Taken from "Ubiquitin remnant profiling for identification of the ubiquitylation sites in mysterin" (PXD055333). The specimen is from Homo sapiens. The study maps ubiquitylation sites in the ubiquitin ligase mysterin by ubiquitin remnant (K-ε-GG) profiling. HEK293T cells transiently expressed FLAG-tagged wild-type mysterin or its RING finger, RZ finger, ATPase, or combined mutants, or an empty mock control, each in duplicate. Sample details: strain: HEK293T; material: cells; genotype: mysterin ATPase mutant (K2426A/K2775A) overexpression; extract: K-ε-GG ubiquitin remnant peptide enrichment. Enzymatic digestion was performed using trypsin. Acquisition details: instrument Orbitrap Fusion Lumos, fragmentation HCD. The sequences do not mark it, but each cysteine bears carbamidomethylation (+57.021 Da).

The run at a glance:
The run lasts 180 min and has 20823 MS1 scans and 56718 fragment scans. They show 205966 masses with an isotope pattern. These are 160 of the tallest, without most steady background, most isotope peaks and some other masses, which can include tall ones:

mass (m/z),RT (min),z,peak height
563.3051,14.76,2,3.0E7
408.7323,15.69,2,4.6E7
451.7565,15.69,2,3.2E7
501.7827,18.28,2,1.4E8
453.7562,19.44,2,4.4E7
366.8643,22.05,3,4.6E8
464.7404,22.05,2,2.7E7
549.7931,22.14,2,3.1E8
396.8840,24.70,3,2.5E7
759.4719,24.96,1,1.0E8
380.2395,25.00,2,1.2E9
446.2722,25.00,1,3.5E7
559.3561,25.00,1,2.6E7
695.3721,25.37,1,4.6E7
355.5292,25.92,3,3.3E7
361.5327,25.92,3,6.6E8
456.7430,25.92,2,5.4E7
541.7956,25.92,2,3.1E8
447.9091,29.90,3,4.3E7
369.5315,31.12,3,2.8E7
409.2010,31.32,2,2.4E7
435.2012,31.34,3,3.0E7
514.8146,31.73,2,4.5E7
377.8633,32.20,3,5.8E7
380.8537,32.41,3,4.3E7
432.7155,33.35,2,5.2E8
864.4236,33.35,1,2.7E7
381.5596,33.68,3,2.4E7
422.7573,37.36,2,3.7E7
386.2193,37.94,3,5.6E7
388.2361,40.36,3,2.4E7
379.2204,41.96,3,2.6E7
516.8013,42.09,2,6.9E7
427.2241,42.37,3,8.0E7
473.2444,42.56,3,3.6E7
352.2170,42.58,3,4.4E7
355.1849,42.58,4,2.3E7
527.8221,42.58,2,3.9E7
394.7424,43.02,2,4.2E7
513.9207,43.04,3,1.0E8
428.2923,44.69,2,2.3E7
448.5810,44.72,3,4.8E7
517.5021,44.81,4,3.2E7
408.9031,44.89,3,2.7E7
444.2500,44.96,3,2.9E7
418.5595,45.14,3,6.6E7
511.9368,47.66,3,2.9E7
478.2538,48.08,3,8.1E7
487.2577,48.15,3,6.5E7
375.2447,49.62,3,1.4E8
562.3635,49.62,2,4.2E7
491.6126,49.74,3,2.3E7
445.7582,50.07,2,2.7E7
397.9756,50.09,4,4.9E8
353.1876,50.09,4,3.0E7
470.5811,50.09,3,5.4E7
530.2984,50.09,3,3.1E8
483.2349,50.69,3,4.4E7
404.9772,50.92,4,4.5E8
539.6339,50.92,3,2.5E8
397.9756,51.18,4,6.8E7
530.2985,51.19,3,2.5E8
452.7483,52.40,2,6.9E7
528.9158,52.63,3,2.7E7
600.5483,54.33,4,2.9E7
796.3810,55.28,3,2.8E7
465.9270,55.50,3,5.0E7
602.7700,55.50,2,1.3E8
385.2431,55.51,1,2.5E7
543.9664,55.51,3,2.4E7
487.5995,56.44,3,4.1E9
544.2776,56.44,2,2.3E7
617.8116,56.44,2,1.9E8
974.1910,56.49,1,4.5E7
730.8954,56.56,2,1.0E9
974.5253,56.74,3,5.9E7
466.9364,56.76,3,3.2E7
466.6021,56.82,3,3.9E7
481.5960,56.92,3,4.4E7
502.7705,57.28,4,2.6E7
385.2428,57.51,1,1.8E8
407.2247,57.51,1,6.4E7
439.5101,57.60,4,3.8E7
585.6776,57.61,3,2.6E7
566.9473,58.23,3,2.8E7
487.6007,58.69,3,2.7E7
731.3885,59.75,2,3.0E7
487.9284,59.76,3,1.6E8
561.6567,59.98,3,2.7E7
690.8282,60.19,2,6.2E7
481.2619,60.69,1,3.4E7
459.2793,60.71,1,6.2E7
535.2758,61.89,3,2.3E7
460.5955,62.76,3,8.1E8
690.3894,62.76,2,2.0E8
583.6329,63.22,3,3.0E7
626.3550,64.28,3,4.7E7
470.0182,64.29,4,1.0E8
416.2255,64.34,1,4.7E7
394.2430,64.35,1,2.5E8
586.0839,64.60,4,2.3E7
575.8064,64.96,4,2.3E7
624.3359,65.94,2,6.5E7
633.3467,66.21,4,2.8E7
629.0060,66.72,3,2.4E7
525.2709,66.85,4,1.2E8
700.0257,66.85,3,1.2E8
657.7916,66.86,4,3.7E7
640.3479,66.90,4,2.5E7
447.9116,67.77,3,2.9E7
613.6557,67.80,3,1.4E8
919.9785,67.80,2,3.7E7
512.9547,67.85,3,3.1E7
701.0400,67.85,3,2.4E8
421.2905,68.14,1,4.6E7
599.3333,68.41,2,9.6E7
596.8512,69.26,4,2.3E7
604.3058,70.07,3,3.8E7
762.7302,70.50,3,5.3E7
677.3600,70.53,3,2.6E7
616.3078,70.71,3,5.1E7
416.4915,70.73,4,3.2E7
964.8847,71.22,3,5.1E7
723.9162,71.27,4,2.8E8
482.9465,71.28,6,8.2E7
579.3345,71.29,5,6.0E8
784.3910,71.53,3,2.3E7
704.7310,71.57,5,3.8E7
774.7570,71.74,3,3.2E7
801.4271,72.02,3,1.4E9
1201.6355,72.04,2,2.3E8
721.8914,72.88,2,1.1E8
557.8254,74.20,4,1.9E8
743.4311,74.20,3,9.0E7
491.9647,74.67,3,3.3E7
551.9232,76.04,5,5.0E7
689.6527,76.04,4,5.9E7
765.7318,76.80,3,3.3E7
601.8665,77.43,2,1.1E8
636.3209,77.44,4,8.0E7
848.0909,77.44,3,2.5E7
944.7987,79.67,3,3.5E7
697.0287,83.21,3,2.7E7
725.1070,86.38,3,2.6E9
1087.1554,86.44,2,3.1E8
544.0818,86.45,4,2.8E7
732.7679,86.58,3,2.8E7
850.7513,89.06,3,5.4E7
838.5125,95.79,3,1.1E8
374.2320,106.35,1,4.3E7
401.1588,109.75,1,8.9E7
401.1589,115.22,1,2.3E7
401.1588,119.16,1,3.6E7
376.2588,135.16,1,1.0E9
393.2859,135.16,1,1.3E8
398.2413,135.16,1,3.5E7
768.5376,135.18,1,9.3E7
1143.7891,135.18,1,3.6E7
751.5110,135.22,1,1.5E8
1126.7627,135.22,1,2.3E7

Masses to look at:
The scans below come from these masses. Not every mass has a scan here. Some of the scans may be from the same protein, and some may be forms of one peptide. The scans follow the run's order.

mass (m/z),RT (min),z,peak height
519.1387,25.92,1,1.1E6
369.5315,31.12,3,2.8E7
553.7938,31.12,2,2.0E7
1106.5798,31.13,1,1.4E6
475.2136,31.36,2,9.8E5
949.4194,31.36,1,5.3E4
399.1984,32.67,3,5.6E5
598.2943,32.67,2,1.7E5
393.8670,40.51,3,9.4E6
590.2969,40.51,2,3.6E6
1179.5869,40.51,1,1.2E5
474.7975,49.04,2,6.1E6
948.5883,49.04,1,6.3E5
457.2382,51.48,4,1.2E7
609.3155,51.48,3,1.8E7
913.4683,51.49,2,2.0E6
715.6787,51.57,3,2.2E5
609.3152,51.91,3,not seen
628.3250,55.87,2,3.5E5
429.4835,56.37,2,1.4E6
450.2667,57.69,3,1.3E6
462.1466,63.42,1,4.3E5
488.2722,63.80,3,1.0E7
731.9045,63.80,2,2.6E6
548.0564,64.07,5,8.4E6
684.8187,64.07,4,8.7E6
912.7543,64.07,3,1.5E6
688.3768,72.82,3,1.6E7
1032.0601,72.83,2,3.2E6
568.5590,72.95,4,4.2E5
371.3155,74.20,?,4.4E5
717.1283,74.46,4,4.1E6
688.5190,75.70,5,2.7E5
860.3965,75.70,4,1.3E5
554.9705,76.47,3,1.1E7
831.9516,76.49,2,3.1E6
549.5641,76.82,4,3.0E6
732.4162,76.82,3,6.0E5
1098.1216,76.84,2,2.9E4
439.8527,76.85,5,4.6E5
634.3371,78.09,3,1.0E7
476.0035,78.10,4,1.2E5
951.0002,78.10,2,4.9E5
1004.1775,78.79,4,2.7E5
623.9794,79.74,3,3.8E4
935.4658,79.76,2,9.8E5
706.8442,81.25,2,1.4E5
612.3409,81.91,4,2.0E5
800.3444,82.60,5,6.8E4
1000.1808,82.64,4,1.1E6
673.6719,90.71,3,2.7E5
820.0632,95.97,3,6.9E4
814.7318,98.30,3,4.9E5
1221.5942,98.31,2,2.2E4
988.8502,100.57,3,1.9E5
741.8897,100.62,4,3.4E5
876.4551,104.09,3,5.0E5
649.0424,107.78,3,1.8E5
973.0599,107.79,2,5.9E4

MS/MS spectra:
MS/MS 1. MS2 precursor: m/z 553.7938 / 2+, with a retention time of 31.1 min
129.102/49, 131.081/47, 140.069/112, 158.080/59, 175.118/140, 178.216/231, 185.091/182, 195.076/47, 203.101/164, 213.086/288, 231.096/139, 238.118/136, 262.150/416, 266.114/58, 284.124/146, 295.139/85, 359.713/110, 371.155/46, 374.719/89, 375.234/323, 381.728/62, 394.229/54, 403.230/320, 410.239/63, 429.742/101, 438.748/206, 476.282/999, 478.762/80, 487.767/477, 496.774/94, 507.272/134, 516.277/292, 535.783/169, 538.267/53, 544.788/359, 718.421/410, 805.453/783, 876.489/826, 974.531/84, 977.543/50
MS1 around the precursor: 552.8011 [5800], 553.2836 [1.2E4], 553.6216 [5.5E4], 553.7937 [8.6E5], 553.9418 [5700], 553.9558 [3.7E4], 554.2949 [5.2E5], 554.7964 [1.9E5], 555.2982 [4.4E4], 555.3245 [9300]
Putative peptide: ETASK[GG]TLSR
Reliability: 0.99
Source protein: E3 ubiquitin-protein ligase RNF213 (RNF213, Q63HN8)
Marked peaks: 175.118 y1; 203.101 a2; 213.086 b2-H2O; 231.096 b2; 262.150 y2; 284.124 b3-H2O; 359.713 y5(2+); 371.155 b4-H2O; 375.234 y3; 394.229 y6-H2O(2+); 403.230 y6(2+); 429.742 y7-H2O(2+); 438.748 y7(2+); 476.282 y4; 544.788 prec-H2O(2+); 718.421 y5; 805.453 y6; 876.489 y7; 977.543 y8

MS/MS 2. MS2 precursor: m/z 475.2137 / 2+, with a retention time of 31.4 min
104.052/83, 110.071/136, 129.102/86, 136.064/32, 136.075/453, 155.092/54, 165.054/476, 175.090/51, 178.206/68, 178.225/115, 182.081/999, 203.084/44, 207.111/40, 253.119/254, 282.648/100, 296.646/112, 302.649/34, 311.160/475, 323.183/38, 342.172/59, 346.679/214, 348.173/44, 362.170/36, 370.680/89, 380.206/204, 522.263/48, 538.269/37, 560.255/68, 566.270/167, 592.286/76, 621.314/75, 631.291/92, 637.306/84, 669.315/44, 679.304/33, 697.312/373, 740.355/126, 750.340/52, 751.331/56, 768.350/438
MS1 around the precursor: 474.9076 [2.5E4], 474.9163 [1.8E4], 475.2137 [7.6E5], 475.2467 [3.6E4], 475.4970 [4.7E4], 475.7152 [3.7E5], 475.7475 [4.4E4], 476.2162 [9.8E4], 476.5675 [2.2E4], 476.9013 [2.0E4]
Putative peptide: HK[GG]GEMAY
Reliability: 0.98
Source protein: E3 ubiquitin-protein ligase RNF213 (RNF213, Q63HN8)
Marked peaks: 104.052 imm(M); 110.071 imm(H); 136.075 imm(Y); 175.090 int. MA-CO; 182.081 y1; 203.084 int. MA; 253.119 y2; 380.206 b2; 560.255 int. K[GG]GEM; 566.270 b4; 669.315 a5; 679.304 b5-H2O; 697.312 b5; 740.355 a6; 750.340 b6-H2O; 768.350 b6

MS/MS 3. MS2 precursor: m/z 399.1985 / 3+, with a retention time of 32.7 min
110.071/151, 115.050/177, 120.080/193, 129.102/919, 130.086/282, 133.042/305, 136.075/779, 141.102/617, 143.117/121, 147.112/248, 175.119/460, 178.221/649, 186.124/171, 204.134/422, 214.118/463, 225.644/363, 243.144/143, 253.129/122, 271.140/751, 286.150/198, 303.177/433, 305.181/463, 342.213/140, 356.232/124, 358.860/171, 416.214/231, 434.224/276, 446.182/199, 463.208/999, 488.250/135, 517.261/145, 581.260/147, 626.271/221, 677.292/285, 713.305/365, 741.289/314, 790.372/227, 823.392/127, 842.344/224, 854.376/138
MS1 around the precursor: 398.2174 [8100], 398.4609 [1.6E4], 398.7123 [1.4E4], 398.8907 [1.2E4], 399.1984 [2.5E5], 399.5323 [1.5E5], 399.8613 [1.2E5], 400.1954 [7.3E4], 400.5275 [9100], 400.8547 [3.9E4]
Putative peptide: VK[GG]ICM[Oxidation]ETGK
Reliability: 0.99
Source protein: E3 ubiquitin-protein ligase RNF213 (RNF213, Q63HN8)
Marked peaks: 129.102 y1-H2O; 130.086 y1-NH3; 133.042 imm(C(cam)); 147.112 y1; 186.124 y2-H2O; 204.134 y2; 305.181 y3; 342.213 b2; 416.214 y4-H2O; 434.224 y4; 517.261 y5-CH4SO; 581.260 y5; 677.292 y6-CH4SO; 741.289 y6; 790.372 y7-CH4SO; 854.376 y7

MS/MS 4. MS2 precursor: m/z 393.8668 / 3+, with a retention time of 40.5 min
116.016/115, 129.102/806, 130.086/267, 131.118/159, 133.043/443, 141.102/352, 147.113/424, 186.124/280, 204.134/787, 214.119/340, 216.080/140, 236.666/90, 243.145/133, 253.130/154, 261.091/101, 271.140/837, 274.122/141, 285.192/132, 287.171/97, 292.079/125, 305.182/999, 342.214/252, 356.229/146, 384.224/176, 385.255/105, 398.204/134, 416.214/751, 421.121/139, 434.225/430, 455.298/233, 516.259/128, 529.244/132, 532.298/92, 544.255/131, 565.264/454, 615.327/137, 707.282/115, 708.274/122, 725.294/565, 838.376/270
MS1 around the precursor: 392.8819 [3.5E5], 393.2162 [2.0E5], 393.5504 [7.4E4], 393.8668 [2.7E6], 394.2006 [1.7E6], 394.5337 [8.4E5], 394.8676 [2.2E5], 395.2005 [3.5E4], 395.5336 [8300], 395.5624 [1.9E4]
Against scan 3, the neutral mass is about 16.00 Da lighter. Shared peaks include that scan's b2, y1, y2, y3 and y4. Moved by the same mass: scan 3's y5 to 565.264, y6 to 725.294, y7 to 838.376.
Putative peptide: VK[GG]ICMETGK
Reliability: 0.99
Source protein: E3 ubiquitin-protein ligase RNF213 (RNF213, Q63HN8)
Marked peaks: 129.102 y1-H2O; 130.086 y1-NH3; 133.043 imm(C(cam)); 147.113 y1; 186.124 y2-H2O; 204.134 y2; 261.091 int. ME; 274.122 int. IC; 287.171 y3-H2O; 292.079 int. CM; 305.182 y3; 342.214 b2; 356.229 int. K[GG]I; 416.214 y4-H2O; 421.121 int. CME; 434.225 y4; 455.298 b3; 516.259 int. K[GG]IC; 565.264 y5; 615.327 b4; 707.282 y6-H2O; 708.274 y6-NH3; 725.294 y6; 838.376 y7

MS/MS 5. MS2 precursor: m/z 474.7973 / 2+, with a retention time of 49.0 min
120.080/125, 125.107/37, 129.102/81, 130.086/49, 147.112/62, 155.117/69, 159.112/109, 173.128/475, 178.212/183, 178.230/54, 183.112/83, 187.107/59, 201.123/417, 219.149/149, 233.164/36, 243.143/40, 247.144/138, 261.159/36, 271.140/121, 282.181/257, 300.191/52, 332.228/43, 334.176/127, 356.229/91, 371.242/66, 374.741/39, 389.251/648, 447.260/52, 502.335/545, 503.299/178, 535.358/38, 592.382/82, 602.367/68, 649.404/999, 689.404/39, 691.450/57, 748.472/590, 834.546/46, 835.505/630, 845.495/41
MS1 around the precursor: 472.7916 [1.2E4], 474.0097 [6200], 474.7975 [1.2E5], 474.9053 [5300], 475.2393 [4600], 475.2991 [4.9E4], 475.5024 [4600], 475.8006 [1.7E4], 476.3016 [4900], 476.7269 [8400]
Putative peptide: LSVFLK[GG]K
Reliability: 0.98
Source protein: E3 ubiquitin-protein ligase RNF213 (RNF213, Q63HN8)
Marked peaks: 120.080 imm(F); 129.102 y1-H2O; 130.086 y1-NH3; 147.112 y1; 159.112 int. SV-CO; 173.128 a2; 183.112 b2-H2O; 187.107 int. SV; 201.123 b2; 219.149 int. VF-CO; 233.164 int. FL-CO; 247.144 int. VF; 261.159 int. FL; 282.181 b3-H2O; 300.191 b3; 334.176 int. SVF; 356.229 int. LK[GG]; 371.242 y2-H2O; 374.741 y5(2+); 389.251 y2; 447.260 b4; 502.335 y3; 503.299 int. FLK[GG]; 602.367 int. VFLK[GG]; 649.404 y4; 748.472 y5; 835.505 y6

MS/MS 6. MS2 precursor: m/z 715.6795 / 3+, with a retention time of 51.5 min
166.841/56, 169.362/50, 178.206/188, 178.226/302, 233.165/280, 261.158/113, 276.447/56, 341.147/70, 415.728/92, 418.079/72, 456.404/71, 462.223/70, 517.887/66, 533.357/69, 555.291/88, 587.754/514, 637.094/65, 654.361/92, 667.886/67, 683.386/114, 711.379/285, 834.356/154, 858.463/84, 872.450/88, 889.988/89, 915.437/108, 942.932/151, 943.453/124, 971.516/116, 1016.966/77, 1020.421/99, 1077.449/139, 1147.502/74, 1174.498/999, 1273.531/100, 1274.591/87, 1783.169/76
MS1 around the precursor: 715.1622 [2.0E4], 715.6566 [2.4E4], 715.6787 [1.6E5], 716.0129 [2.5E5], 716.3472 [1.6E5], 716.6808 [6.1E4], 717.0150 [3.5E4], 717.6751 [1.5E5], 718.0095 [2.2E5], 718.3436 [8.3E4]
Putative peptide: IFGPSQK[GG]VPGGEQEDAESR
Reliability: 0.90
Source protein: E3 ubiquitin-protein ligase RNF213 (RNF213, Q63HN8)
Marked peaks: 233.165 a2; 261.158 b2; 462.223 y4; 587.754 y11(2+); 834.356 y7; 872.450 b7; 942.932 y17(2+); 971.516 b8; 1020.421 y9; 1077.449 y10; 1174.498 y11

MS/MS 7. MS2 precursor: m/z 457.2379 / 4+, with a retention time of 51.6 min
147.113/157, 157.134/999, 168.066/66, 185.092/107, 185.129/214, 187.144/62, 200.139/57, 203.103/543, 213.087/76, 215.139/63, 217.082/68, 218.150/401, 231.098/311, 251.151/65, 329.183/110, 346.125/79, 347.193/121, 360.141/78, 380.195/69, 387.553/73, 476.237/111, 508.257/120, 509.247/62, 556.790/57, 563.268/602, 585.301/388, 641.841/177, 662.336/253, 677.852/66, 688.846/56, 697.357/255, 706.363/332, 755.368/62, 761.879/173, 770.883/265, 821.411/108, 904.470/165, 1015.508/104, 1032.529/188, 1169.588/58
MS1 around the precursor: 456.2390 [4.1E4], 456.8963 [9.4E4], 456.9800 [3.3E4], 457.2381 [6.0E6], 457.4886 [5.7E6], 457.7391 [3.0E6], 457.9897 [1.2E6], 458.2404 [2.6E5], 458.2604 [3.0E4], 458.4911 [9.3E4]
Putative peptide: ALTEELHQK[GG]VSEEAK
Reliability: 0.99
Source protein: E3 ubiquitin-protein ligase RNF213 (RNF213, Q63HN8)
Marked peaks: 147.113 y1; 157.134 a2; 185.129 b2; 187.144 int. LT-CO; 200.139 y2-H2O; 203.103 int. TE-CO; 213.087 int. TE-H2O; 215.139 int. LT; 217.082 int. SE; 218.150 y2; 231.098 int. TE; 251.151 int. LH; 329.183 y3-H2O; 346.125 int. SEE; 347.193 y3; 360.141 int. TEE; 380.195 int. ELH; 476.237 y4; 508.257 y8-NH3(2+); 563.268 y5; 585.301 y9(2+); 641.841 y10(2+); 662.336 y6; 697.357 y11-H2O(2+); 706.363 y11(2+); 761.879 y12-H2O(2+); 770.883 y12(2+); 821.411 y13(2+); 904.470 y7; 1015.508 y8-NH3; 1032.529 y8; 1169.588 y9

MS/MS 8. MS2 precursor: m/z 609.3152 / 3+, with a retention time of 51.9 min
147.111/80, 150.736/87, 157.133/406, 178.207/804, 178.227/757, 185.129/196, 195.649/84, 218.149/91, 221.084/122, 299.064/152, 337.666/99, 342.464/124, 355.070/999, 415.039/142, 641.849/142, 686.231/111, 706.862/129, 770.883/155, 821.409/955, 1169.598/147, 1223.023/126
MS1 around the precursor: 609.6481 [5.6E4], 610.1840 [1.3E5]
The same neutral mass as scan 7, in a different charge state and at about the same time. Shared peaks include that scan's b2, y1, y2, y9, y10(2+), y12(2+) and y13(2+).
Putative peptide: ALTEELHQK[GG]VSEEAK
Reliability: 0.85
Also possible: ALTEELHQKVSEEAK[GG] [0.05]
The site of the modification is ambiguous.
Source protein: E3 ubiquitin-protein ligase RNF213 (RNF213, Q63HN8)
Marked peaks under the best match: 147.111 y1; 157.133 a2; 185.129 b2; 218.149 y2; 641.849 y10(2+); 770.883 y12(2+); 821.409 y13(2+); 1169.598 y9

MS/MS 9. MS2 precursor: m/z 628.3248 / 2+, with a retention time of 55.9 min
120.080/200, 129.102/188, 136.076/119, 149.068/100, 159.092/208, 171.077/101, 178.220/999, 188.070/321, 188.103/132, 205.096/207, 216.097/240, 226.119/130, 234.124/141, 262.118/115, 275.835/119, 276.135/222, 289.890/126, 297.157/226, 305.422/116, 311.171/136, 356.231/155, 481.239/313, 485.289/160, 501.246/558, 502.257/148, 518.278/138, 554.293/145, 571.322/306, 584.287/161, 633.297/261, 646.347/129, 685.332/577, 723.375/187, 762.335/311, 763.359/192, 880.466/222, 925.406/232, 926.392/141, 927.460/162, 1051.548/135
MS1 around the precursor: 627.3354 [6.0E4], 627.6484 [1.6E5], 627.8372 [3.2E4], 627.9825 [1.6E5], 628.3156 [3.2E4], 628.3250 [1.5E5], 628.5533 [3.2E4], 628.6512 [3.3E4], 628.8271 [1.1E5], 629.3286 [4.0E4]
Putative peptide: NTLK[GG]PSPQAW
Reliability: 0.99
Source protein: E3 ubiquitin-protein ligase RNF213 (RNF213, Q63HN8)
Marked peaks: 159.092 imm(W); 188.103 a2; 205.096 y1; 216.097 b2; 276.135 y2; 297.157 int. PQA; 311.171 b3-H2O; 481.239 int. PSPQA; 501.246 y4; 554.293 b4-NH3; 571.322 b4; 685.332 y6; 927.460 y7; 1051.548 b9

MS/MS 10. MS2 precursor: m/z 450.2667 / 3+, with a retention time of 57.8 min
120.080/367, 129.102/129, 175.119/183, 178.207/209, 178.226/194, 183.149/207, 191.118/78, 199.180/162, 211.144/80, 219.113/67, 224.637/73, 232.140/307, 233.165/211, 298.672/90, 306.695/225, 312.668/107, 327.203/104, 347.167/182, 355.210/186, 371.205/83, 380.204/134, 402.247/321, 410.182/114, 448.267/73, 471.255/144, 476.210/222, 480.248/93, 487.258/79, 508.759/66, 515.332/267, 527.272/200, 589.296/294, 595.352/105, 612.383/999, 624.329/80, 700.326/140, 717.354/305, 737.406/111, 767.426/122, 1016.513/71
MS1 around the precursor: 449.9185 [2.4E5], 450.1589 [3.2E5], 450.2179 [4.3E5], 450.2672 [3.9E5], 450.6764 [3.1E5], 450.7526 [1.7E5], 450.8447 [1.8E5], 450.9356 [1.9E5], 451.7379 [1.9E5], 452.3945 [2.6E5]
Putative peptide: K[GG]HFPIPLINR
Reliability: 0.99
Source protein: E3 ubiquitin-protein ligase RNF213 (RNF213, Q63HN8)
Marked peaks: 120.080 imm(F); 175.119 y1; 183.149 int. PI-CO; 211.144 int. PI; 306.695 y5(2+); 312.668 b4(2+); 380.204 b2; 402.247 y3; 515.332 y4; 527.272 b3; 595.352 y5-NH3; 612.383 y5; 624.329 b4; 737.406 b5

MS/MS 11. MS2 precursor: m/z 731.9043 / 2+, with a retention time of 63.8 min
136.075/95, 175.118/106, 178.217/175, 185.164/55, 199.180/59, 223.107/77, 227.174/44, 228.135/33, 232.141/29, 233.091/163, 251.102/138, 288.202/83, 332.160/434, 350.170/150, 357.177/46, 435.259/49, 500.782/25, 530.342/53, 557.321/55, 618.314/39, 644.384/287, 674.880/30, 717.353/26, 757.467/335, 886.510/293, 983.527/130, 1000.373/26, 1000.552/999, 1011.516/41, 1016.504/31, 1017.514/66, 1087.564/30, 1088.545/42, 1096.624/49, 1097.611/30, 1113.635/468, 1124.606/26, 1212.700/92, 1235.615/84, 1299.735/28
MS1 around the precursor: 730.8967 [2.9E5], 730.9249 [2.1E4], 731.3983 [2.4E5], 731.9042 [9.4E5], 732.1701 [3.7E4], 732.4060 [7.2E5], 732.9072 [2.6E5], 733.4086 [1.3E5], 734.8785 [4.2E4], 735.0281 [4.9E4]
Putative peptide: YSVINEINK[GG]IR
Reliability: 0.99
Source protein: E3 ubiquitin-protein ligase RNF213 (RNF213, Q63HN8)
Marked peaks: 136.075 imm(Y); 175.118 y1; 223.107 a2; 228.135 int. IN; 233.091 b2-H2O; 251.102 b2; 288.202 y2; 332.160 b3-H2O; 350.170 b3; 357.177 int. INE; 500.782 y7(2+); 530.342 y3; 557.321 y8(2+); 644.384 y4; 757.467 y5; 886.510 y6; 983.527 y7-NH3; 1000.552 y7; 1113.635 y8; 1212.700 y9; 1299.735 y10

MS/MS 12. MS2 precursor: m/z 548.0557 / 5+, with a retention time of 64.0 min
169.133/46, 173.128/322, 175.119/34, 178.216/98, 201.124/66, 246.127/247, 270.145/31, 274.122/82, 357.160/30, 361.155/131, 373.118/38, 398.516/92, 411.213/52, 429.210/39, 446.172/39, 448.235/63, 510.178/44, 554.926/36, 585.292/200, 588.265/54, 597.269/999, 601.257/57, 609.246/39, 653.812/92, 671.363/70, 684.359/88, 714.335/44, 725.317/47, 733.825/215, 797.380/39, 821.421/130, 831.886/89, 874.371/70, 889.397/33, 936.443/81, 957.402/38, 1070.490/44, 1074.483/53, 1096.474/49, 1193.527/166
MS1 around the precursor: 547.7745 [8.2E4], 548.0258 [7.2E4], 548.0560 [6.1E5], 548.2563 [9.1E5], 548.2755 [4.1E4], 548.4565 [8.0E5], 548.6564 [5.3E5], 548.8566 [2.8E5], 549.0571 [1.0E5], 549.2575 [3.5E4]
Putative peptide: SICLGDAK[GG]DPVCLPCDHVHCLR
Reliability: 0.99
Source protein: E3 ubiquitin-protein ligase RNF213 (RNF213, Q63HN8)
Marked peaks: 173.128 a2; 175.119 y1; 201.124 b2; 246.127 int. IC-CO; 274.122 int. IC; 357.160 int. PVC; 361.155 b3; 373.118 int. PCD; 398.516 y9(3+); 411.213 y6(2+); 429.210 int. DAK[GG]; 446.172 int. CLGD; 448.235 y3; 510.178 int. PCDH; 554.926 y13(3+); 585.292 y4; 588.265 y9-H2O(2+); 597.269 y9(2+); 609.246 int. PCDHV; 653.812 y10(2+); 684.359 y5; 725.317 y11-NH3(2+); 733.825 y11(2+); 821.421 y6; 831.886 y13(2+); 889.397 y14(2+); 936.443 y7; 1074.483 b9; 1096.474 y8; 1193.527 y9

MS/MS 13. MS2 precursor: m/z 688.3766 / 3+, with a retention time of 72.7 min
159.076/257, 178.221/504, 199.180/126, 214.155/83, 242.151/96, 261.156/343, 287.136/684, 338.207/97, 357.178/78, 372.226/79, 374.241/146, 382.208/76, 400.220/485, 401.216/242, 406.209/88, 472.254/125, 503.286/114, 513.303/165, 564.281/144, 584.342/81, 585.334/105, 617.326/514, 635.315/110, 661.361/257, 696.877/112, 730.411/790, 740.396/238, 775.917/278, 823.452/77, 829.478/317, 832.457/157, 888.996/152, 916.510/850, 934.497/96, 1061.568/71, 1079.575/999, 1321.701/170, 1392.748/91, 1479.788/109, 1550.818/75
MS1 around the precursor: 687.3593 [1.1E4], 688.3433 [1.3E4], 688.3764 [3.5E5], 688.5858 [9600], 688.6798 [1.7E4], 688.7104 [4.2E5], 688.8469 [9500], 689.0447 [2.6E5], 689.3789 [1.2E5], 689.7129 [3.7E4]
Putative peptide: SAQLIASAK[GG]YSVINEINK
Reliability: 0.99
Source protein: E3 ubiquitin-protein ligase RNF213 (RNF213, Q63HN8)
Marked peaks: 159.076 b2; 214.155 int. QL-CO; 242.151 int. QL; 261.156 y2; 287.136 b3; 357.178 int. INE; 372.226 a4; 374.241 y3; 382.208 b4-H2O; 400.220 b4; 401.216 int. SAK[GG]; 406.209 int. K[GG]Y; 472.254 int. ASAK[GG]; 503.286 y4; 513.303 b5; 564.281 int. SAK[GG]Y; 584.342 b6; 617.326 y5; 661.361 y10(2+); 696.877 y11(2+); 730.411 y6; 740.396 y12(2+); 775.917 y13(2+); 823.452 y14-H2O(2+); 829.478 y7; 832.457 y14(2+); 888.996 y15(2+); 916.510 y8; 1061.568 y9-H2O; 1079.575 y9; 1321.701 y10; 1392.748 y11; 1479.788 y12; 1550.818 y13

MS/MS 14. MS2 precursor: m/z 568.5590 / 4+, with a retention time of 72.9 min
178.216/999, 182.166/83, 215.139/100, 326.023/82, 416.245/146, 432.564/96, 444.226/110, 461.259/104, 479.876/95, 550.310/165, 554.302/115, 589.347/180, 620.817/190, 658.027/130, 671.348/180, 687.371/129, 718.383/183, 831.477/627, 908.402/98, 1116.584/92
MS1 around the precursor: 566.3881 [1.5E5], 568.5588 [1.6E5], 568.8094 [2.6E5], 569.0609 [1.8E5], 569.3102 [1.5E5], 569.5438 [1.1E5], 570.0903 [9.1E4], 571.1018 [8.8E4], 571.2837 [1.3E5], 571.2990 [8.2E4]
Putative peptide: LEK[GG]HYLDINTVLEKWQK
Reliability: 0.90
Source protein: E3 ubiquitin-protein ligase RNF213 (RNF213, Q63HN8)
Marked peaks: 215.139 a2; 416.245 y6(2+); 444.226 y3-NH3; 461.259 y3; 589.347 y4; 620.817 b9(2+); 671.348 b10(2+); 687.371 y11(2+); 718.383 y5; 831.477 y6

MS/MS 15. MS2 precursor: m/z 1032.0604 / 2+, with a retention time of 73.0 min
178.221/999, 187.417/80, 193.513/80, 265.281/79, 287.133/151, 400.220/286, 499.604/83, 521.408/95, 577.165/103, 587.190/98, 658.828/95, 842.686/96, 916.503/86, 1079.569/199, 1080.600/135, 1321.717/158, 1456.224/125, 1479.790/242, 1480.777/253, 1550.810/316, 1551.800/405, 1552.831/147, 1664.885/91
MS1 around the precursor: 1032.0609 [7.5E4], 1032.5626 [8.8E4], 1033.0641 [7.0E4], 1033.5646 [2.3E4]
The same neutral mass as scan 13, at another charge and at about the same time. Recurring here: scan 13's b3, b4, y8, y9, y10, y12 and y13.
Putative peptide: SAQLIASAK[GG]YSVINEINK
Reliability: 0.90
Source protein: E3 ubiquitin-protein ligase RNF213 (RNF213, Q63HN8)
Marked peaks: 287.133 b3; 400.220 b4; 916.503 y8; 1079.569 y9; 1321.717 y10; 1479.790 y12; 1550.810 y13; 1551.800 y13 iso1

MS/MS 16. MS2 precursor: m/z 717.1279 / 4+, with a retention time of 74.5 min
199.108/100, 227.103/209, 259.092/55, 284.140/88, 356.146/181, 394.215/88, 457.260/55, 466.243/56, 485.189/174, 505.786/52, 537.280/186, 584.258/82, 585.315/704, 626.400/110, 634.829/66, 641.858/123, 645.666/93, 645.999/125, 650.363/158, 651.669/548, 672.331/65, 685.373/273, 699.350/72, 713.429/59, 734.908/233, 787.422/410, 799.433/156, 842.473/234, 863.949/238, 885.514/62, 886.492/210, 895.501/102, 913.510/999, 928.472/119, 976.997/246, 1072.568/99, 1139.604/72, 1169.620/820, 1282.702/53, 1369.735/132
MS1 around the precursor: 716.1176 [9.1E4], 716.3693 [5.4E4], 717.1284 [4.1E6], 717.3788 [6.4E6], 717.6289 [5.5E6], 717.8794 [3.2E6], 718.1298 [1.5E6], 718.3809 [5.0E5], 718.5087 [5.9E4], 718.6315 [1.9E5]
Putative peptide: KLK[GG]AASEAPEEEVSLPWVHLAYQR
Reliability: 0.75
Also possible: K[GG]LKAASEAPEEEVSLPWVHLAYQR [0.20]
The site of the modification is ambiguous.
Source protein: E3 ubiquitin-protein ligase RNF213 (RNF213, Q63HN8)
Marked peaks under the best match: 199.108 int. PE-CO; 227.103 int. PE; 259.092 int. EE; 284.140 int. PW; 356.146 int. PEE; 394.215 y6(2+); 457.260 b8(2+); 466.243 y3; 485.189 int. PEEE; 505.786 b9(2+); 537.280 y4; 584.258 int. PEEEV; 585.315 y9(2+); 626.400 b5; 634.829 b11(2+); 641.858 y10(2+); 650.363 y5; 651.669 y16(3+); 685.373 y11(2+); 699.350 b12(2+); 713.429 b6; 734.908 y12(2+); 787.422 y6; 799.433 y13(2+); 842.473 b7; 863.949 y14(2+); 885.514 a8; 886.492 y7; 895.501 b8-H2O; 913.510 b8; 928.472 y15(2+); 976.997 y16(2+); 1072.568 y8; 1139.604 b10; 1169.620 y9; 1282.702 y10; 1369.735 y11

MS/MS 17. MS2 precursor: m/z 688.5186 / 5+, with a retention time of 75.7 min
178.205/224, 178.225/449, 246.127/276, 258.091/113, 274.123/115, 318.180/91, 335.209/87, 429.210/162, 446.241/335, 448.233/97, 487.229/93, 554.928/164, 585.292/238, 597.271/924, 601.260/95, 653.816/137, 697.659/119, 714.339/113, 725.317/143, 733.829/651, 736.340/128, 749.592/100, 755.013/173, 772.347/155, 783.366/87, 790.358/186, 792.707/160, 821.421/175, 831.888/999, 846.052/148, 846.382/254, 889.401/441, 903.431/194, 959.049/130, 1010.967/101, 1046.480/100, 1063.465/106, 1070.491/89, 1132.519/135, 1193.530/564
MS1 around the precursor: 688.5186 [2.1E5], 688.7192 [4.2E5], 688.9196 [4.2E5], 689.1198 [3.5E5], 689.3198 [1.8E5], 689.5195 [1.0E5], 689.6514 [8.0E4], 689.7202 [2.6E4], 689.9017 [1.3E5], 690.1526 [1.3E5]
Against scan 12, the neutral mass is about 702.31 Da heavier. Shared peaks include that scan's y6, y9, y9(2+), y10(2+), y11(2+), y13(2+), y13(3+) and y14(2+). Moved by the same mass: scan 12's b2 to 903.431 (b8 here), b3 to 1063.465 (b9 here).
Putative peptide: FGIQPCSICLGDAK[GG]DPVCLPCDHVHCLR
Reliability: 0.99
Source protein: E3 ubiquitin-protein ligase RNF213 (RNF213, Q63HN8)
Marked peaks: 246.127 int. IC-CO; 258.091 int. PC; 274.123 int. IC; 318.180 b3; 429.210 b4-NH3; 446.241 b4; 448.233 y3; 554.928 y13(3+); 585.292 y4; 597.271 y9(2+); 653.816 y10(2+); 697.659 y16(3+); 725.317 y11-NH3(2+); 733.829 y11(2+); 755.013 y18(3+); 772.347 b7-H2O; 783.366 y12(2+); 790.358 b7; 792.707 y19(3+); 821.421 y6; 831.888 y13(2+); 846.052 y20(3+); 846.382 y20(3+) iso1; 889.401 y14(2+); 903.431 b8; 1063.465 b9; 1193.530 y9

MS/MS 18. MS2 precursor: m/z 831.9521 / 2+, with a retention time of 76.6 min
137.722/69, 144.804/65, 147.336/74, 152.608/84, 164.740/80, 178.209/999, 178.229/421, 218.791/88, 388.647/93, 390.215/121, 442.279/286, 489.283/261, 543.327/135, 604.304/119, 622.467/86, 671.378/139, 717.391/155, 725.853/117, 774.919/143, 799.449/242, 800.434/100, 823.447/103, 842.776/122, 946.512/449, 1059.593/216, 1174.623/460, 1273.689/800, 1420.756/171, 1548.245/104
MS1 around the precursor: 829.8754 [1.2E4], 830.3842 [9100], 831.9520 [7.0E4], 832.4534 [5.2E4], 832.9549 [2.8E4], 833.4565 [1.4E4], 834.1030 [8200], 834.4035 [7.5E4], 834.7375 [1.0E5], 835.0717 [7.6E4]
Putative peptide: K[GG]FVDIFQQTPLGR
Reliability: 0.99
Source protein: E3 ubiquitin-protein ligase RNF213 (RNF213, Q63HN8)
Marked peaks: 390.215 b2; 442.279 y4; 489.283 b3; 543.327 y5; 604.304 b4; 671.378 y6; 717.391 b5; 799.449 y7; 823.447 prec-NH3(2+); 946.512 y8; 1059.593 y9; 1174.623 y10; 1273.689 y11; 1420.756 y12

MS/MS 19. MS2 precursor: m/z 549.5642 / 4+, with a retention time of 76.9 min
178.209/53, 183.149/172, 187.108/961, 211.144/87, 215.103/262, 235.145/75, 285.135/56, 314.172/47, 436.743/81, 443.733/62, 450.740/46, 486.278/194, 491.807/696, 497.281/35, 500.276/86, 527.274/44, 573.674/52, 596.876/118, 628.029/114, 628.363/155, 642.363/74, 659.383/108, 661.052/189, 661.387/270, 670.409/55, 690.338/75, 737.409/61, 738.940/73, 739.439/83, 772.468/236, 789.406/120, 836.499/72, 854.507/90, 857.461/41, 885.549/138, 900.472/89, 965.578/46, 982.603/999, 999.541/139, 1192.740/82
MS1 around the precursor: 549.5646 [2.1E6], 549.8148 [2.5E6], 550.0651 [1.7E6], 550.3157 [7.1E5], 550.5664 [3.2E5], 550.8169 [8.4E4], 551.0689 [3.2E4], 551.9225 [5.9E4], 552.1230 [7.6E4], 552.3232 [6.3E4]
Putative peptide: DVVYK[GG]HFPIPLINRLEK
Reliability: 0.99
Source protein: E3 ubiquitin-protein ligase RNF213 (RNF213, Q63HN8)
Marked peaks: 183.149 int. PI-CO; 187.108 a2; 211.144 int. PI; 215.103 b2; 285.135 int. HF; 314.172 b3; 491.807 y8(2+); 527.274 int. K[GG]HF; 573.674 y13(3+); 596.876 y10(2+); 628.029 y14(3+); 628.363 y14(3+) iso1; 642.363 y5-NH3; 659.383 y5; 661.052 y15(3+); 661.387 y15(3+) iso1; 670.409 y11(2+); 690.338 int. YK[GG]HF; 738.940 y12(2+); 739.439 y12(2+) iso1; 772.468 y6; 885.549 y7; 965.578 y8-NH3; 982.603 y8; 1192.740 y10

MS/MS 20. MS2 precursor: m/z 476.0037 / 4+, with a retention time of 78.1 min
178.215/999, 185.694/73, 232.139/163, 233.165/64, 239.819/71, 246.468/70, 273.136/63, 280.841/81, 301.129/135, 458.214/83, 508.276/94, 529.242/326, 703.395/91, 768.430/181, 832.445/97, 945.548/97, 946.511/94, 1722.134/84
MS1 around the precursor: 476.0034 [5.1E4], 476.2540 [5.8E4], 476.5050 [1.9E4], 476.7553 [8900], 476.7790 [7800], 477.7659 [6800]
Putative peptide: HYLDINTVLEK[GG]WQK
Reliability: 0.85
Also possible: something unlisted [0.15]
Source protein: E3 ubiquitin-protein ligase RNF213 (RNF213, Q63HN8)
Marked peaks: 273.136 a2; 301.129 b2; 529.242 b4; 703.395 y4; 832.445 y5

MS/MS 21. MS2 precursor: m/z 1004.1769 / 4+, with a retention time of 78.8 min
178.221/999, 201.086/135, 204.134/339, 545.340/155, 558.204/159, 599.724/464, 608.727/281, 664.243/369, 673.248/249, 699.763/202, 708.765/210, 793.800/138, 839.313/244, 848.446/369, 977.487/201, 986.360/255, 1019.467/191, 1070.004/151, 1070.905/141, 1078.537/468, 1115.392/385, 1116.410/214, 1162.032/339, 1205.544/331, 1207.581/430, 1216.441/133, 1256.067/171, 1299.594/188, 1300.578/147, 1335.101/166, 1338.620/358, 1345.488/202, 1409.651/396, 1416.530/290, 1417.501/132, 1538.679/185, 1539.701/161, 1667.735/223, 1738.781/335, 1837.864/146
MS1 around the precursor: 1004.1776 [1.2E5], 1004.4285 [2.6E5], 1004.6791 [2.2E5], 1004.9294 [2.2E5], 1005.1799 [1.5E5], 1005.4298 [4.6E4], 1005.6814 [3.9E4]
Putative peptide: AEDGHEEAM[Oxidation]ETEASTSGEVAEVAEEAMETESSEK[GG]VGK
Reliability: 0.99
Source protein: E3 ubiquitin-protein ligase RNF213 (RNF213, Q63HN8)
Marked peaks: 201.086 b2; 204.134 y2; 545.340 y4; 558.204 b10(2+); 599.724 b11-H2O(2+); 608.727 b11(2+); 664.243 b12-H2O(2+); 673.248 b12(2+); 699.763 b13-H2O(2+); 708.765 b13(2+); 793.800 b15-H2O(2+); 839.313 b8; 848.446 y7; 977.487 y8; 986.360 b9; 1019.467 y18(2+); 1078.537 y9; 1115.392 b10; 1162.032 y21(2+); 1205.544 y22(2+); 1207.581 y10; 1216.441 b11; 1256.067 y23(2+); 1299.594 y24(2+); 1335.101 y25(2+); 1338.620 y11; 1345.488 b12; 1409.651 y12; 1416.530 b13; 1538.679 y13; 1667.735 y14; 1738.781 y15; 1837.864 y16

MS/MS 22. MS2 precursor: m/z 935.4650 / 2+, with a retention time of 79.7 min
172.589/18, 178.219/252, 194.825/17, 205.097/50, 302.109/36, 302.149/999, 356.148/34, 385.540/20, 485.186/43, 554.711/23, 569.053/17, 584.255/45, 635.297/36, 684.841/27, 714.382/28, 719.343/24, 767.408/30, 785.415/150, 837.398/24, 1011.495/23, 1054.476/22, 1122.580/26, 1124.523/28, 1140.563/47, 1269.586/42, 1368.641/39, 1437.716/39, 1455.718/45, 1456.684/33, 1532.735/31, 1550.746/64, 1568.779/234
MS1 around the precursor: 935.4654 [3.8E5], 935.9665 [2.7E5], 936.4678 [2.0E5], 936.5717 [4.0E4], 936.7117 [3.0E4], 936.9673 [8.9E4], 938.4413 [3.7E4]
Putative peptide: LK[GG]AASEAPEEEVSLPW
Reliability: 0.99
Source protein: E3 ubiquitin-protein ligase RNF213 (RNF213, Q63HN8)
Marked peaks: 205.097 y1; 302.149 y2; 356.148 int. PEE; 485.186 int. PEEE; 584.255 int. PEEEV; 635.297 b11(2+); 684.841 b12(2+); 714.382 b6; 719.343 b13-H2O(2+); 767.408 b7-H2O; 785.415 b7; 1011.495 b9; 1140.563 b10; 1269.586 b11; 1368.641 b12; 1455.718 b13; 1550.746 b14-H2O; 1568.779 b14

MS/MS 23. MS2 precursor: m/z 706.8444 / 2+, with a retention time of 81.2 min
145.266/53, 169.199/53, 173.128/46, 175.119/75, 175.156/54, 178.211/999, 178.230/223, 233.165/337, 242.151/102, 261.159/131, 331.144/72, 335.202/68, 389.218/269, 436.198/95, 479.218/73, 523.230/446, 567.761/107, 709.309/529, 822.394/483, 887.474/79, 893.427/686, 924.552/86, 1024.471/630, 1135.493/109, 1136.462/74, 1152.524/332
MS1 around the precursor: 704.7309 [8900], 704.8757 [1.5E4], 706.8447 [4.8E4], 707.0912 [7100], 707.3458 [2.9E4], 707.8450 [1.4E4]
Putative peptide: FLQMALWSCTR
Reliability: 0.99
Source protein: E3 ubiquitin-protein ligase RNF213 (RNF213, Q63HN8)
Marked peaks: 175.119 y1; 233.165 a2; 242.151 int. LQ; 261.159 b2; 331.144 int. QMA; 389.218 b3; 436.198 y3; 523.230 y4; 567.761 y9-H2O(2+); 709.309 y5; 822.394 y6; 893.427 y7; 1024.471 y8; 1135.493 y9-NH3; 1152.524 y9

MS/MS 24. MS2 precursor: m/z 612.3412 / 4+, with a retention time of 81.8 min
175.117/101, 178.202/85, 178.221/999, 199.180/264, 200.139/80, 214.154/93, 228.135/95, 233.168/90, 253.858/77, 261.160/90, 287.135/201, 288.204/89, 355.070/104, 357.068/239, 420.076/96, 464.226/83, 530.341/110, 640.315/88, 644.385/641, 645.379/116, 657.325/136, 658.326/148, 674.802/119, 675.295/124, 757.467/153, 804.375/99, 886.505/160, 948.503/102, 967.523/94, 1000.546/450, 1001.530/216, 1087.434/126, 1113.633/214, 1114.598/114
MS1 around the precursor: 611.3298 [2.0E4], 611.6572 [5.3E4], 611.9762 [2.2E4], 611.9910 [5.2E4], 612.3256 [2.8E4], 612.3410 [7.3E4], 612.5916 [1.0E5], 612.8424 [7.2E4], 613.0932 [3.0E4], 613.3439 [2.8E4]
Relative to scan 13, the neutral mass is about 383.23 Da heavier. The peaks in common include scan 13's b3. Shifted by that mass: that scan's y2 to 644.385 (y4 here), y3 to 757.467 (y5 here), y4 to 886.505 (y6 here), y5 to 1000.546 (y7 here), y6 to 1113.633 (y8 here).
Putative peptide: SAQLIASAK[GG]YSVINEINK[GG]IR
Reliability: 0.75
Also possible: something unlisted [0.25]
Source protein: E3 ubiquitin-protein ligase RNF213 (RNF213, Q63HN8), if the peptide is right
Marked peaks: 175.117 y1; 287.135 b3; 288.204 y2; 530.341 y3; 644.385 y4; 757.467 y5; 886.505 y6; 967.523 y15(2+); 1000.546 y7; 1113.633 y8

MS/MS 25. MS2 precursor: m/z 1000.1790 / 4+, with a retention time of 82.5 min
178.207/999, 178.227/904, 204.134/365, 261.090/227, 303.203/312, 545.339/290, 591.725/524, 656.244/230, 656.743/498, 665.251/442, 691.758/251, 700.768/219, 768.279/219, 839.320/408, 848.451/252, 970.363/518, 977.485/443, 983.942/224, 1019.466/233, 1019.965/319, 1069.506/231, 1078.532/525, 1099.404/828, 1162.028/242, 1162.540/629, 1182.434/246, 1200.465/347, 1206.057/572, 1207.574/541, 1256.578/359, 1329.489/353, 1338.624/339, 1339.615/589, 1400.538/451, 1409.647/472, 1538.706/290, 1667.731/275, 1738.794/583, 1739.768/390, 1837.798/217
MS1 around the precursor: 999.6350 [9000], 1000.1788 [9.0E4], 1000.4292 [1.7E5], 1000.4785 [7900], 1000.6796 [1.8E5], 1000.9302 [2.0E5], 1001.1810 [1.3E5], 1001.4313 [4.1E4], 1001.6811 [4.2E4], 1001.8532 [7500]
Compared with scan 21, this peptide measures about 15.99 Da lighter. Shared peaks include that scan's y10, y11, y12, y13, y14, y15, y18(2+) and y21(2+). Shifted by that mass, divided by the ion's charge: scan 21's b9 to 970.363, b10 to 1099.404, b11 to 1200.465, b12 to 1329.489, b12(2+) to 665.251.
Putative peptide: AEDGHEEAMETEASTSGEVAEVAEEAMETESSEK[GG]VGK
Reliability: 0.99
Source protein: E3 ubiquitin-protein ligase RNF213 (RNF213, Q63HN8)
Marked peaks: 204.134 y2; 261.090 int. ME; 303.203 y3; 545.339 y4; 591.725 b11-H2O(2+); 656.244 b12-H2O(2+); 665.251 b12(2+); 691.758 b13-H2O(2+); 700.768 b13(2+); 768.279 b7; 839.320 b8; 848.451 y7; 970.363 b9; 977.485 y8; 983.942 y17(2+); 1019.466 y18(2+); 1019.965 y18(2+) iso1; 1078.532 y9; 1099.404 b10; 1162.028 y21(2+); 1162.540 y21(2+) iso1; 1182.434 b11-H2O; 1200.465 b11; 1207.574 y10; 1329.489 b12; 1338.624 y11; 1400.538 b13; 1409.647 y12; 1538.706 y13; 1667.731 y14; 1738.794 y15

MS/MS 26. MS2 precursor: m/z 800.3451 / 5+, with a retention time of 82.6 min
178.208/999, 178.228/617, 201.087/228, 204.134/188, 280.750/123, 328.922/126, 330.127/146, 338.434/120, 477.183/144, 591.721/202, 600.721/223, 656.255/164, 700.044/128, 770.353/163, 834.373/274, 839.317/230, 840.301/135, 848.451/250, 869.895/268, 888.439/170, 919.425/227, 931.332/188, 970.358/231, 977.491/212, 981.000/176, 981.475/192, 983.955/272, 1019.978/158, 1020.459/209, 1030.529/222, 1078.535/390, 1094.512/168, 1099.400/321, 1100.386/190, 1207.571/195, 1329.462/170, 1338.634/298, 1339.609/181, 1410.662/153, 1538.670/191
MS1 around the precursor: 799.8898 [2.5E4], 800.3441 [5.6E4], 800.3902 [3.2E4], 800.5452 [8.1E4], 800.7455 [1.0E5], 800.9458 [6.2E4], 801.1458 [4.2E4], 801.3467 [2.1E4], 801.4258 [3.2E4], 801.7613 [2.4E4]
The same neutral mass as scan 25, in a different charge state and at about the same time. Shared peaks include scan 25's b10, y2, y7, y8, y9, y10, y11 and y17(2+).
Putative peptide: AEDGHEEAMETEASTSGEVAEVAEEAMETESSEK[GG]VGK
Reliability: 0.90
Source protein: E3 ubiquitin-protein ligase RNF213 (RNF213, Q63HN8)
Marked peaks: 201.087 b2; 204.134 y2; 330.127 int. EEA; 591.721 b11-H2O(2+); 600.721 b11(2+); 834.373 y14(2+); 839.317 b8; 848.451 y7; 869.895 y15(2+); 919.425 y16(2+); 970.358 b9; 977.491 y8; 983.955 y17(2+); 1078.535 y9; 1099.400 b10; 1207.571 y10; 1338.634 y11

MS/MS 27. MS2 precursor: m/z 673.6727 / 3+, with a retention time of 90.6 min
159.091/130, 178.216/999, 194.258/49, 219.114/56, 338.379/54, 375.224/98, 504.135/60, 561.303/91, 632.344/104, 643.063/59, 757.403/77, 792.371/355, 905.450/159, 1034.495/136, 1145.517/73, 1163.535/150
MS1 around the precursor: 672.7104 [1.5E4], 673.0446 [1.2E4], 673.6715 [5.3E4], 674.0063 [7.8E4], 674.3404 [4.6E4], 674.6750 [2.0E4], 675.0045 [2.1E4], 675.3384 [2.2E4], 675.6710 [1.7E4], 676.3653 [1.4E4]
Putative peptide: WQK[GG]SIVEELCAWVEK
Reliability: 0.99
Source protein: E3 ubiquitin-protein ligase RNF213 (RNF213, Q63HN8)
Marked peaks: 159.091 imm(W); 375.224 y3; 561.303 y4; 632.344 y5; 757.403 b5; 792.371 y6; 905.450 y7; 1034.495 y8; 1145.517 y9-H2O; 1163.535 y9

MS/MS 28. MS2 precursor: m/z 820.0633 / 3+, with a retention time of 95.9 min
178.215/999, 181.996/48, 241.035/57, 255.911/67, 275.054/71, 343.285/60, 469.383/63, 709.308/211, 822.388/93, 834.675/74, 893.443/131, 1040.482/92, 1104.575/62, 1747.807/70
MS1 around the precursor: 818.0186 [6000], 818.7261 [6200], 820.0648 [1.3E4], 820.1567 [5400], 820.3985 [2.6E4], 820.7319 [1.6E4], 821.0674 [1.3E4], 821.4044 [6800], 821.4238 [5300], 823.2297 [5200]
Relative to scan 23, this peptide measures about 1045.49 Da heavier. Recurring here: scan 23's y5, y6 and y7.
Putative peptide: VSTEEELK[GG]FLQM[Oxidation]ALWSCTR
Reliability: 0.60
Also possible: something unlisted [0.40]
Source protein: E3 ubiquitin-protein ligase RNF213 (RNF213, Q63HN8), if the peptide is right
Marked peaks: 709.308 y5; 822.388 y6; 893.443 y7; 1040.482 y8

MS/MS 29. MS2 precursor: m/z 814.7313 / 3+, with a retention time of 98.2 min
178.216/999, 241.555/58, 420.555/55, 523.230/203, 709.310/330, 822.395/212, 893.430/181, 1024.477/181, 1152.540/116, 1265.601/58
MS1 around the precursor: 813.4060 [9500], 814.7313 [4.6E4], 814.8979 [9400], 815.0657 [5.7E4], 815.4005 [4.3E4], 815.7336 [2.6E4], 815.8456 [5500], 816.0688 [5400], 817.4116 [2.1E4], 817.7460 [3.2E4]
Compared with scan 23, this peptide measures about 1029.50 Da heavier. The peaks in common include scan 23's y4, y5, y6, y7, y8 and y9.
Putative peptide: VSTEEELK[GG]FLQMALWSCTR
Reliability: 0.90
Source protein: E3 ubiquitin-protein ligase RNF213 (RNF213, Q63HN8)
Marked peaks: 523.230 y4; 709.310 y5; 822.395 y6; 893.430 y7; 1024.477 y8; 1152.540 y9; 1265.601 y10

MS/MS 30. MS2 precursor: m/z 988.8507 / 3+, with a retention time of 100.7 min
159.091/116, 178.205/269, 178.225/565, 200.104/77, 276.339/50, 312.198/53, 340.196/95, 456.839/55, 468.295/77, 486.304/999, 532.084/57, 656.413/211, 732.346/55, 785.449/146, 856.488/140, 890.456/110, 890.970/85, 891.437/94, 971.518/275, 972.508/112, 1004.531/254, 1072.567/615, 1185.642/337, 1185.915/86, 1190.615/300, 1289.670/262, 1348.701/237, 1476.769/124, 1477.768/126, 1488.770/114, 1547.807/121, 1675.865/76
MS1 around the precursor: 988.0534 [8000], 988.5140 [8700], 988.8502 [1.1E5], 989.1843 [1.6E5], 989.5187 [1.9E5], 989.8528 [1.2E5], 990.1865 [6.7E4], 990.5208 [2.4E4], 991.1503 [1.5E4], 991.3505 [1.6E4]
Putative peptide: IKDYLEELWVQAQYITDAEGLPK[GG]K
Reliability: 0.99
Source protein: E3 ubiquitin-protein ligase RNF213 (RNF213, Q63HN8)
Marked peaks: 159.091 imm(W); 200.104 int. QA; 340.196 int. PK[GG]; 468.295 y3-H2O; 486.304 y3; 656.413 y5; 785.449 y6; 856.488 y7; 890.456 b14(2+); 891.437 b7; 971.518 y8; 972.508 y16-NH3(2+); 1004.531 b8; 1072.567 y9; 1185.642 y10; 1190.615 b9; 1289.670 b10; 1348.701 y11; 1476.769 y12; 1477.768 y12 iso1; 1488.770 b12; 1547.807 y13; 1675.865 y14

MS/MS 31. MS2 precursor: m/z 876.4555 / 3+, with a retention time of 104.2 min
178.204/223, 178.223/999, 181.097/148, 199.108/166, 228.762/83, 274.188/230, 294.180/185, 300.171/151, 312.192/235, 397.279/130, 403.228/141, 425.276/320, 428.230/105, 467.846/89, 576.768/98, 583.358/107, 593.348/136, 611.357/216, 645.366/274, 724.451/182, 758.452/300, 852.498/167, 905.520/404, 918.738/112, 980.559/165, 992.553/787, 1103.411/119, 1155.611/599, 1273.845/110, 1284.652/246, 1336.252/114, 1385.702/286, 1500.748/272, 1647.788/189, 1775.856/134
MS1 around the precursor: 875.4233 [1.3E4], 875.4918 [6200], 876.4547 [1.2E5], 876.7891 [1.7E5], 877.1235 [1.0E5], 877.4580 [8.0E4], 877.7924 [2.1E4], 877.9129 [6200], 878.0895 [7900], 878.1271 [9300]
Putative peptide: PTLLWLQQFDTEYSFLK[GG]EVR
Reliability: 0.99
Source protein: E3 ubiquitin-protein ligase RNF213 (RNF213, Q63HN8)
Marked peaks: 181.097 b2-H2O; 199.108 b2; 274.188 y2; 294.180 b3-H2O; 300.171 int. LW; 312.192 b3; 397.279 a4; 403.228 y3; 425.276 b4; 428.230 int. WLQ; 583.358 a5; 593.348 b5-H2O; 611.357 b5; 645.366 y4; 724.451 b6; 758.452 y5; 852.498 b7; 905.520 y6; 980.559 b8; 992.553 y7; 1155.611 y8; 1284.652 y9; 1385.702 y10; 1500.748 y11; 1647.788 y12; 1775.856 y13

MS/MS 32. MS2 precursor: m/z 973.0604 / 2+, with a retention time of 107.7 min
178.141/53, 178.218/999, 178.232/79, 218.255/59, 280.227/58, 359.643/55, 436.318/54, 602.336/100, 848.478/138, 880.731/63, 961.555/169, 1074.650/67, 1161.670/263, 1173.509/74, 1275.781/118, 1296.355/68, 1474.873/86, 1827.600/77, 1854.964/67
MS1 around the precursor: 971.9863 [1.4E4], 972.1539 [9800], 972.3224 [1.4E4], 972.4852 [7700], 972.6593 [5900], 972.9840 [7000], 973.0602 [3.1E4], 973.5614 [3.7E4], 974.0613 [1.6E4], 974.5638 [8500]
Putative peptide: EVIESLLSLLFVQK[GG]GR
Reliability: 0.90
Source protein: E3 ubiquitin-protein ligase RNF213 (RNF213, Q63HN8)
Marked peaks: 602.336 y4; 848.478 y6; 961.555 y7; 1074.650 y8; 1161.670 y9; 1474.873 y12

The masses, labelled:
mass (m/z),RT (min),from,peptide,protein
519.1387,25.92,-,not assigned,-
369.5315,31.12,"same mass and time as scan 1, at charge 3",ETASK[GG]TLSR,RNF213
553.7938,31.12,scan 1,ETASK[GG]TLSR,RNF213
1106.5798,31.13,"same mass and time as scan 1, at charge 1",ETASK[GG]TLSR,RNF213
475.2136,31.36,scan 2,HK[GG]GEMAY,RNF213
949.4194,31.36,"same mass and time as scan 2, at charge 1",HK[GG]GEMAY,RNF213
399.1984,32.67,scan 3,VK[GG]ICM[Oxidation]ETGK,RNF213
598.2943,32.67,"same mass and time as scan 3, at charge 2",VK[GG]ICM[Oxidation]ETGK,RNF213
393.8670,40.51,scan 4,VK[GG]ICMETGK,RNF213
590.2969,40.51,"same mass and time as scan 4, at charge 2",VK[GG]ICMETGK,RNF213
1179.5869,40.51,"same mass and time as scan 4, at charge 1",VK[GG]ICMETGK,RNF213
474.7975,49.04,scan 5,LSVFLK[GG]K,RNF213
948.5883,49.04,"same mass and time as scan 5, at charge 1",LSVFLK[GG]K,RNF213
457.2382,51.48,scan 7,ALTEELHQK[GG]VSEEAK,RNF213
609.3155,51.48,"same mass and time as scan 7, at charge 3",ALTEELHQK[GG]VSEEAK,RNF213
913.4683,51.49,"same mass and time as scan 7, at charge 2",ALTEELHQK[GG]VSEEAK,RNF213
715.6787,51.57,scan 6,IFGPSQK[GG]VPGGEQEDAESR,RNF213
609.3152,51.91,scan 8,ALTEELHQK[GG]VSEEAK (site uncertain),RNF213
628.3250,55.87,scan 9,NTLK[GG]PSPQAW,RNF213
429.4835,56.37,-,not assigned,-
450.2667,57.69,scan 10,K[GG]HFPIPLINR,RNF213
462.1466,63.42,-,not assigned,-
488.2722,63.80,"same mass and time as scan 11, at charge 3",YSVINEINK[GG]IR,RNF213
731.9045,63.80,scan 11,YSVINEINK[GG]IR,RNF213
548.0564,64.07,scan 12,SICLGDAK[GG]DPVCLPCDHVHCLR,RNF213
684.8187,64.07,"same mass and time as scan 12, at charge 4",SICLGDAK[GG]DPVCLPCDHVHCLR,RNF213
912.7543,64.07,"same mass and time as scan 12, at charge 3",SICLGDAK[GG]DPVCLPCDHVHCLR,RNF213
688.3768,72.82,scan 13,SAQLIASAK[GG]YSVINEINK,RNF213
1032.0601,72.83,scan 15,SAQLIASAK[GG]YSVINEINK,RNF213
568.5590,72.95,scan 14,LEK[GG]HYLDINTVLEKWQK,RNF213
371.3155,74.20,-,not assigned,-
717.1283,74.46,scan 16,KLK[GG]AASEAPEEEVSLPWVHLAYQR (site uncertain),RNF213
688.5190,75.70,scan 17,FGIQPCSICLGDAK[GG]DPVCLPCDHVHCLR,RNF213
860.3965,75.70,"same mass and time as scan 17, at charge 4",FGIQPCSICLGDAK[GG]DPVCLPCDHVHCLR,RNF213
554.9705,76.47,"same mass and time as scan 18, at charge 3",K[GG]FVDIFQQTPLGR,RNF213
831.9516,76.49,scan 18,K[GG]FVDIFQQTPLGR,RNF213
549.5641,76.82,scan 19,DVVYK[GG]HFPIPLINRLEK,RNF213
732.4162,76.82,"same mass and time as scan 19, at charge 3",DVVYK[GG]HFPIPLINRLEK,RNF213
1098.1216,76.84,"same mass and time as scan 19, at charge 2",DVVYK[GG]HFPIPLINRLEK,RNF213
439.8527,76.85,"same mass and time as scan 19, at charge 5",DVVYK[GG]HFPIPLINRLEK,RNF213
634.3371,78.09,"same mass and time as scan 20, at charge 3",HYLDINTVLEK[GG]WQK,RNF213
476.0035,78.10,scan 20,HYLDINTVLEK[GG]WQK,RNF213
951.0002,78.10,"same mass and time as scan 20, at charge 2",HYLDINTVLEK[GG]WQK,RNF213
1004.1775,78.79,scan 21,AEDGHEEAM[Oxidation]ETEASTSGEVAEVAEEAMETESSEK[GG]VGK,RNF213
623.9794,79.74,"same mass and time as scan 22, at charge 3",LK[GG]AASEAPEEEVSLPW,RNF213
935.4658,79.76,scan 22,LK[GG]AASEAPEEEVSLPW,RNF213
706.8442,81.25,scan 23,FLQMALWSCTR,RNF213
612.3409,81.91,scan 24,SAQLIASAK[GG]YSVINEINK[GG]IR (uncertain),"RNF213, if the peptide is right"
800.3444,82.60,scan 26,AEDGHEEAMETEASTSGEVAEVAEEAMETESSEK[GG]VGK,RNF213
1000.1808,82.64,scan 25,AEDGHEEAMETEASTSGEVAEVAEEAMETESSEK[GG]VGK,RNF213
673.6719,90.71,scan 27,WQK[GG]SIVEELCAWVEK,RNF213
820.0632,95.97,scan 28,VSTEEELK[GG]FLQM[Oxidation]ALWSCTR (uncertain),"RNF213, if the peptide is right"
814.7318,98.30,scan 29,VSTEEELK[GG]FLQMALWSCTR,RNF213
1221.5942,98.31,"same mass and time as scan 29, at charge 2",VSTEEELK[GG]FLQMALWSCTR,RNF213
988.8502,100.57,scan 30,IKDYLEELWVQAQYITDAEGLPK[GG]K,RNF213
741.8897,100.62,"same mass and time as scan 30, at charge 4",IKDYLEELWVQAQYITDAEGLPK[GG]K,RNF213
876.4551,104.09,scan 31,PTLLWLQQFDTEYSFLK[GG]EVR,RNF213
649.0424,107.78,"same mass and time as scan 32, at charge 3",EVIESLLSLLFVQK[GG]GR,RNF213
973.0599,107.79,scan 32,EVIESLLSLLFVQK[GG]GR,RNF213

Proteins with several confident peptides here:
- Scans 1, 2, 3, 4, 5, 6, 7, 8, 9, 10, 11, 12, 13, 14, 15, 16, 17, 18, 19, 20, 21, 22, 23, 25, 26, 27, 29, 30, 31 and 32: 25 peptides of E3 ubiquitin-protein ligase RNF213 (RNF213, Q63HN8). These scans cover residues 3022-3040, 3090-3098, 3155-3197, 3241-3255, 3344-3363, 3387-3406, 3481-3517, 3586-3592, 3686-3692, 3715-3750, 3778-3820, 3873-3882, 3983-4019 and 4087-4102 of its 5207 residues. Scans 24 and 28 may belong here too.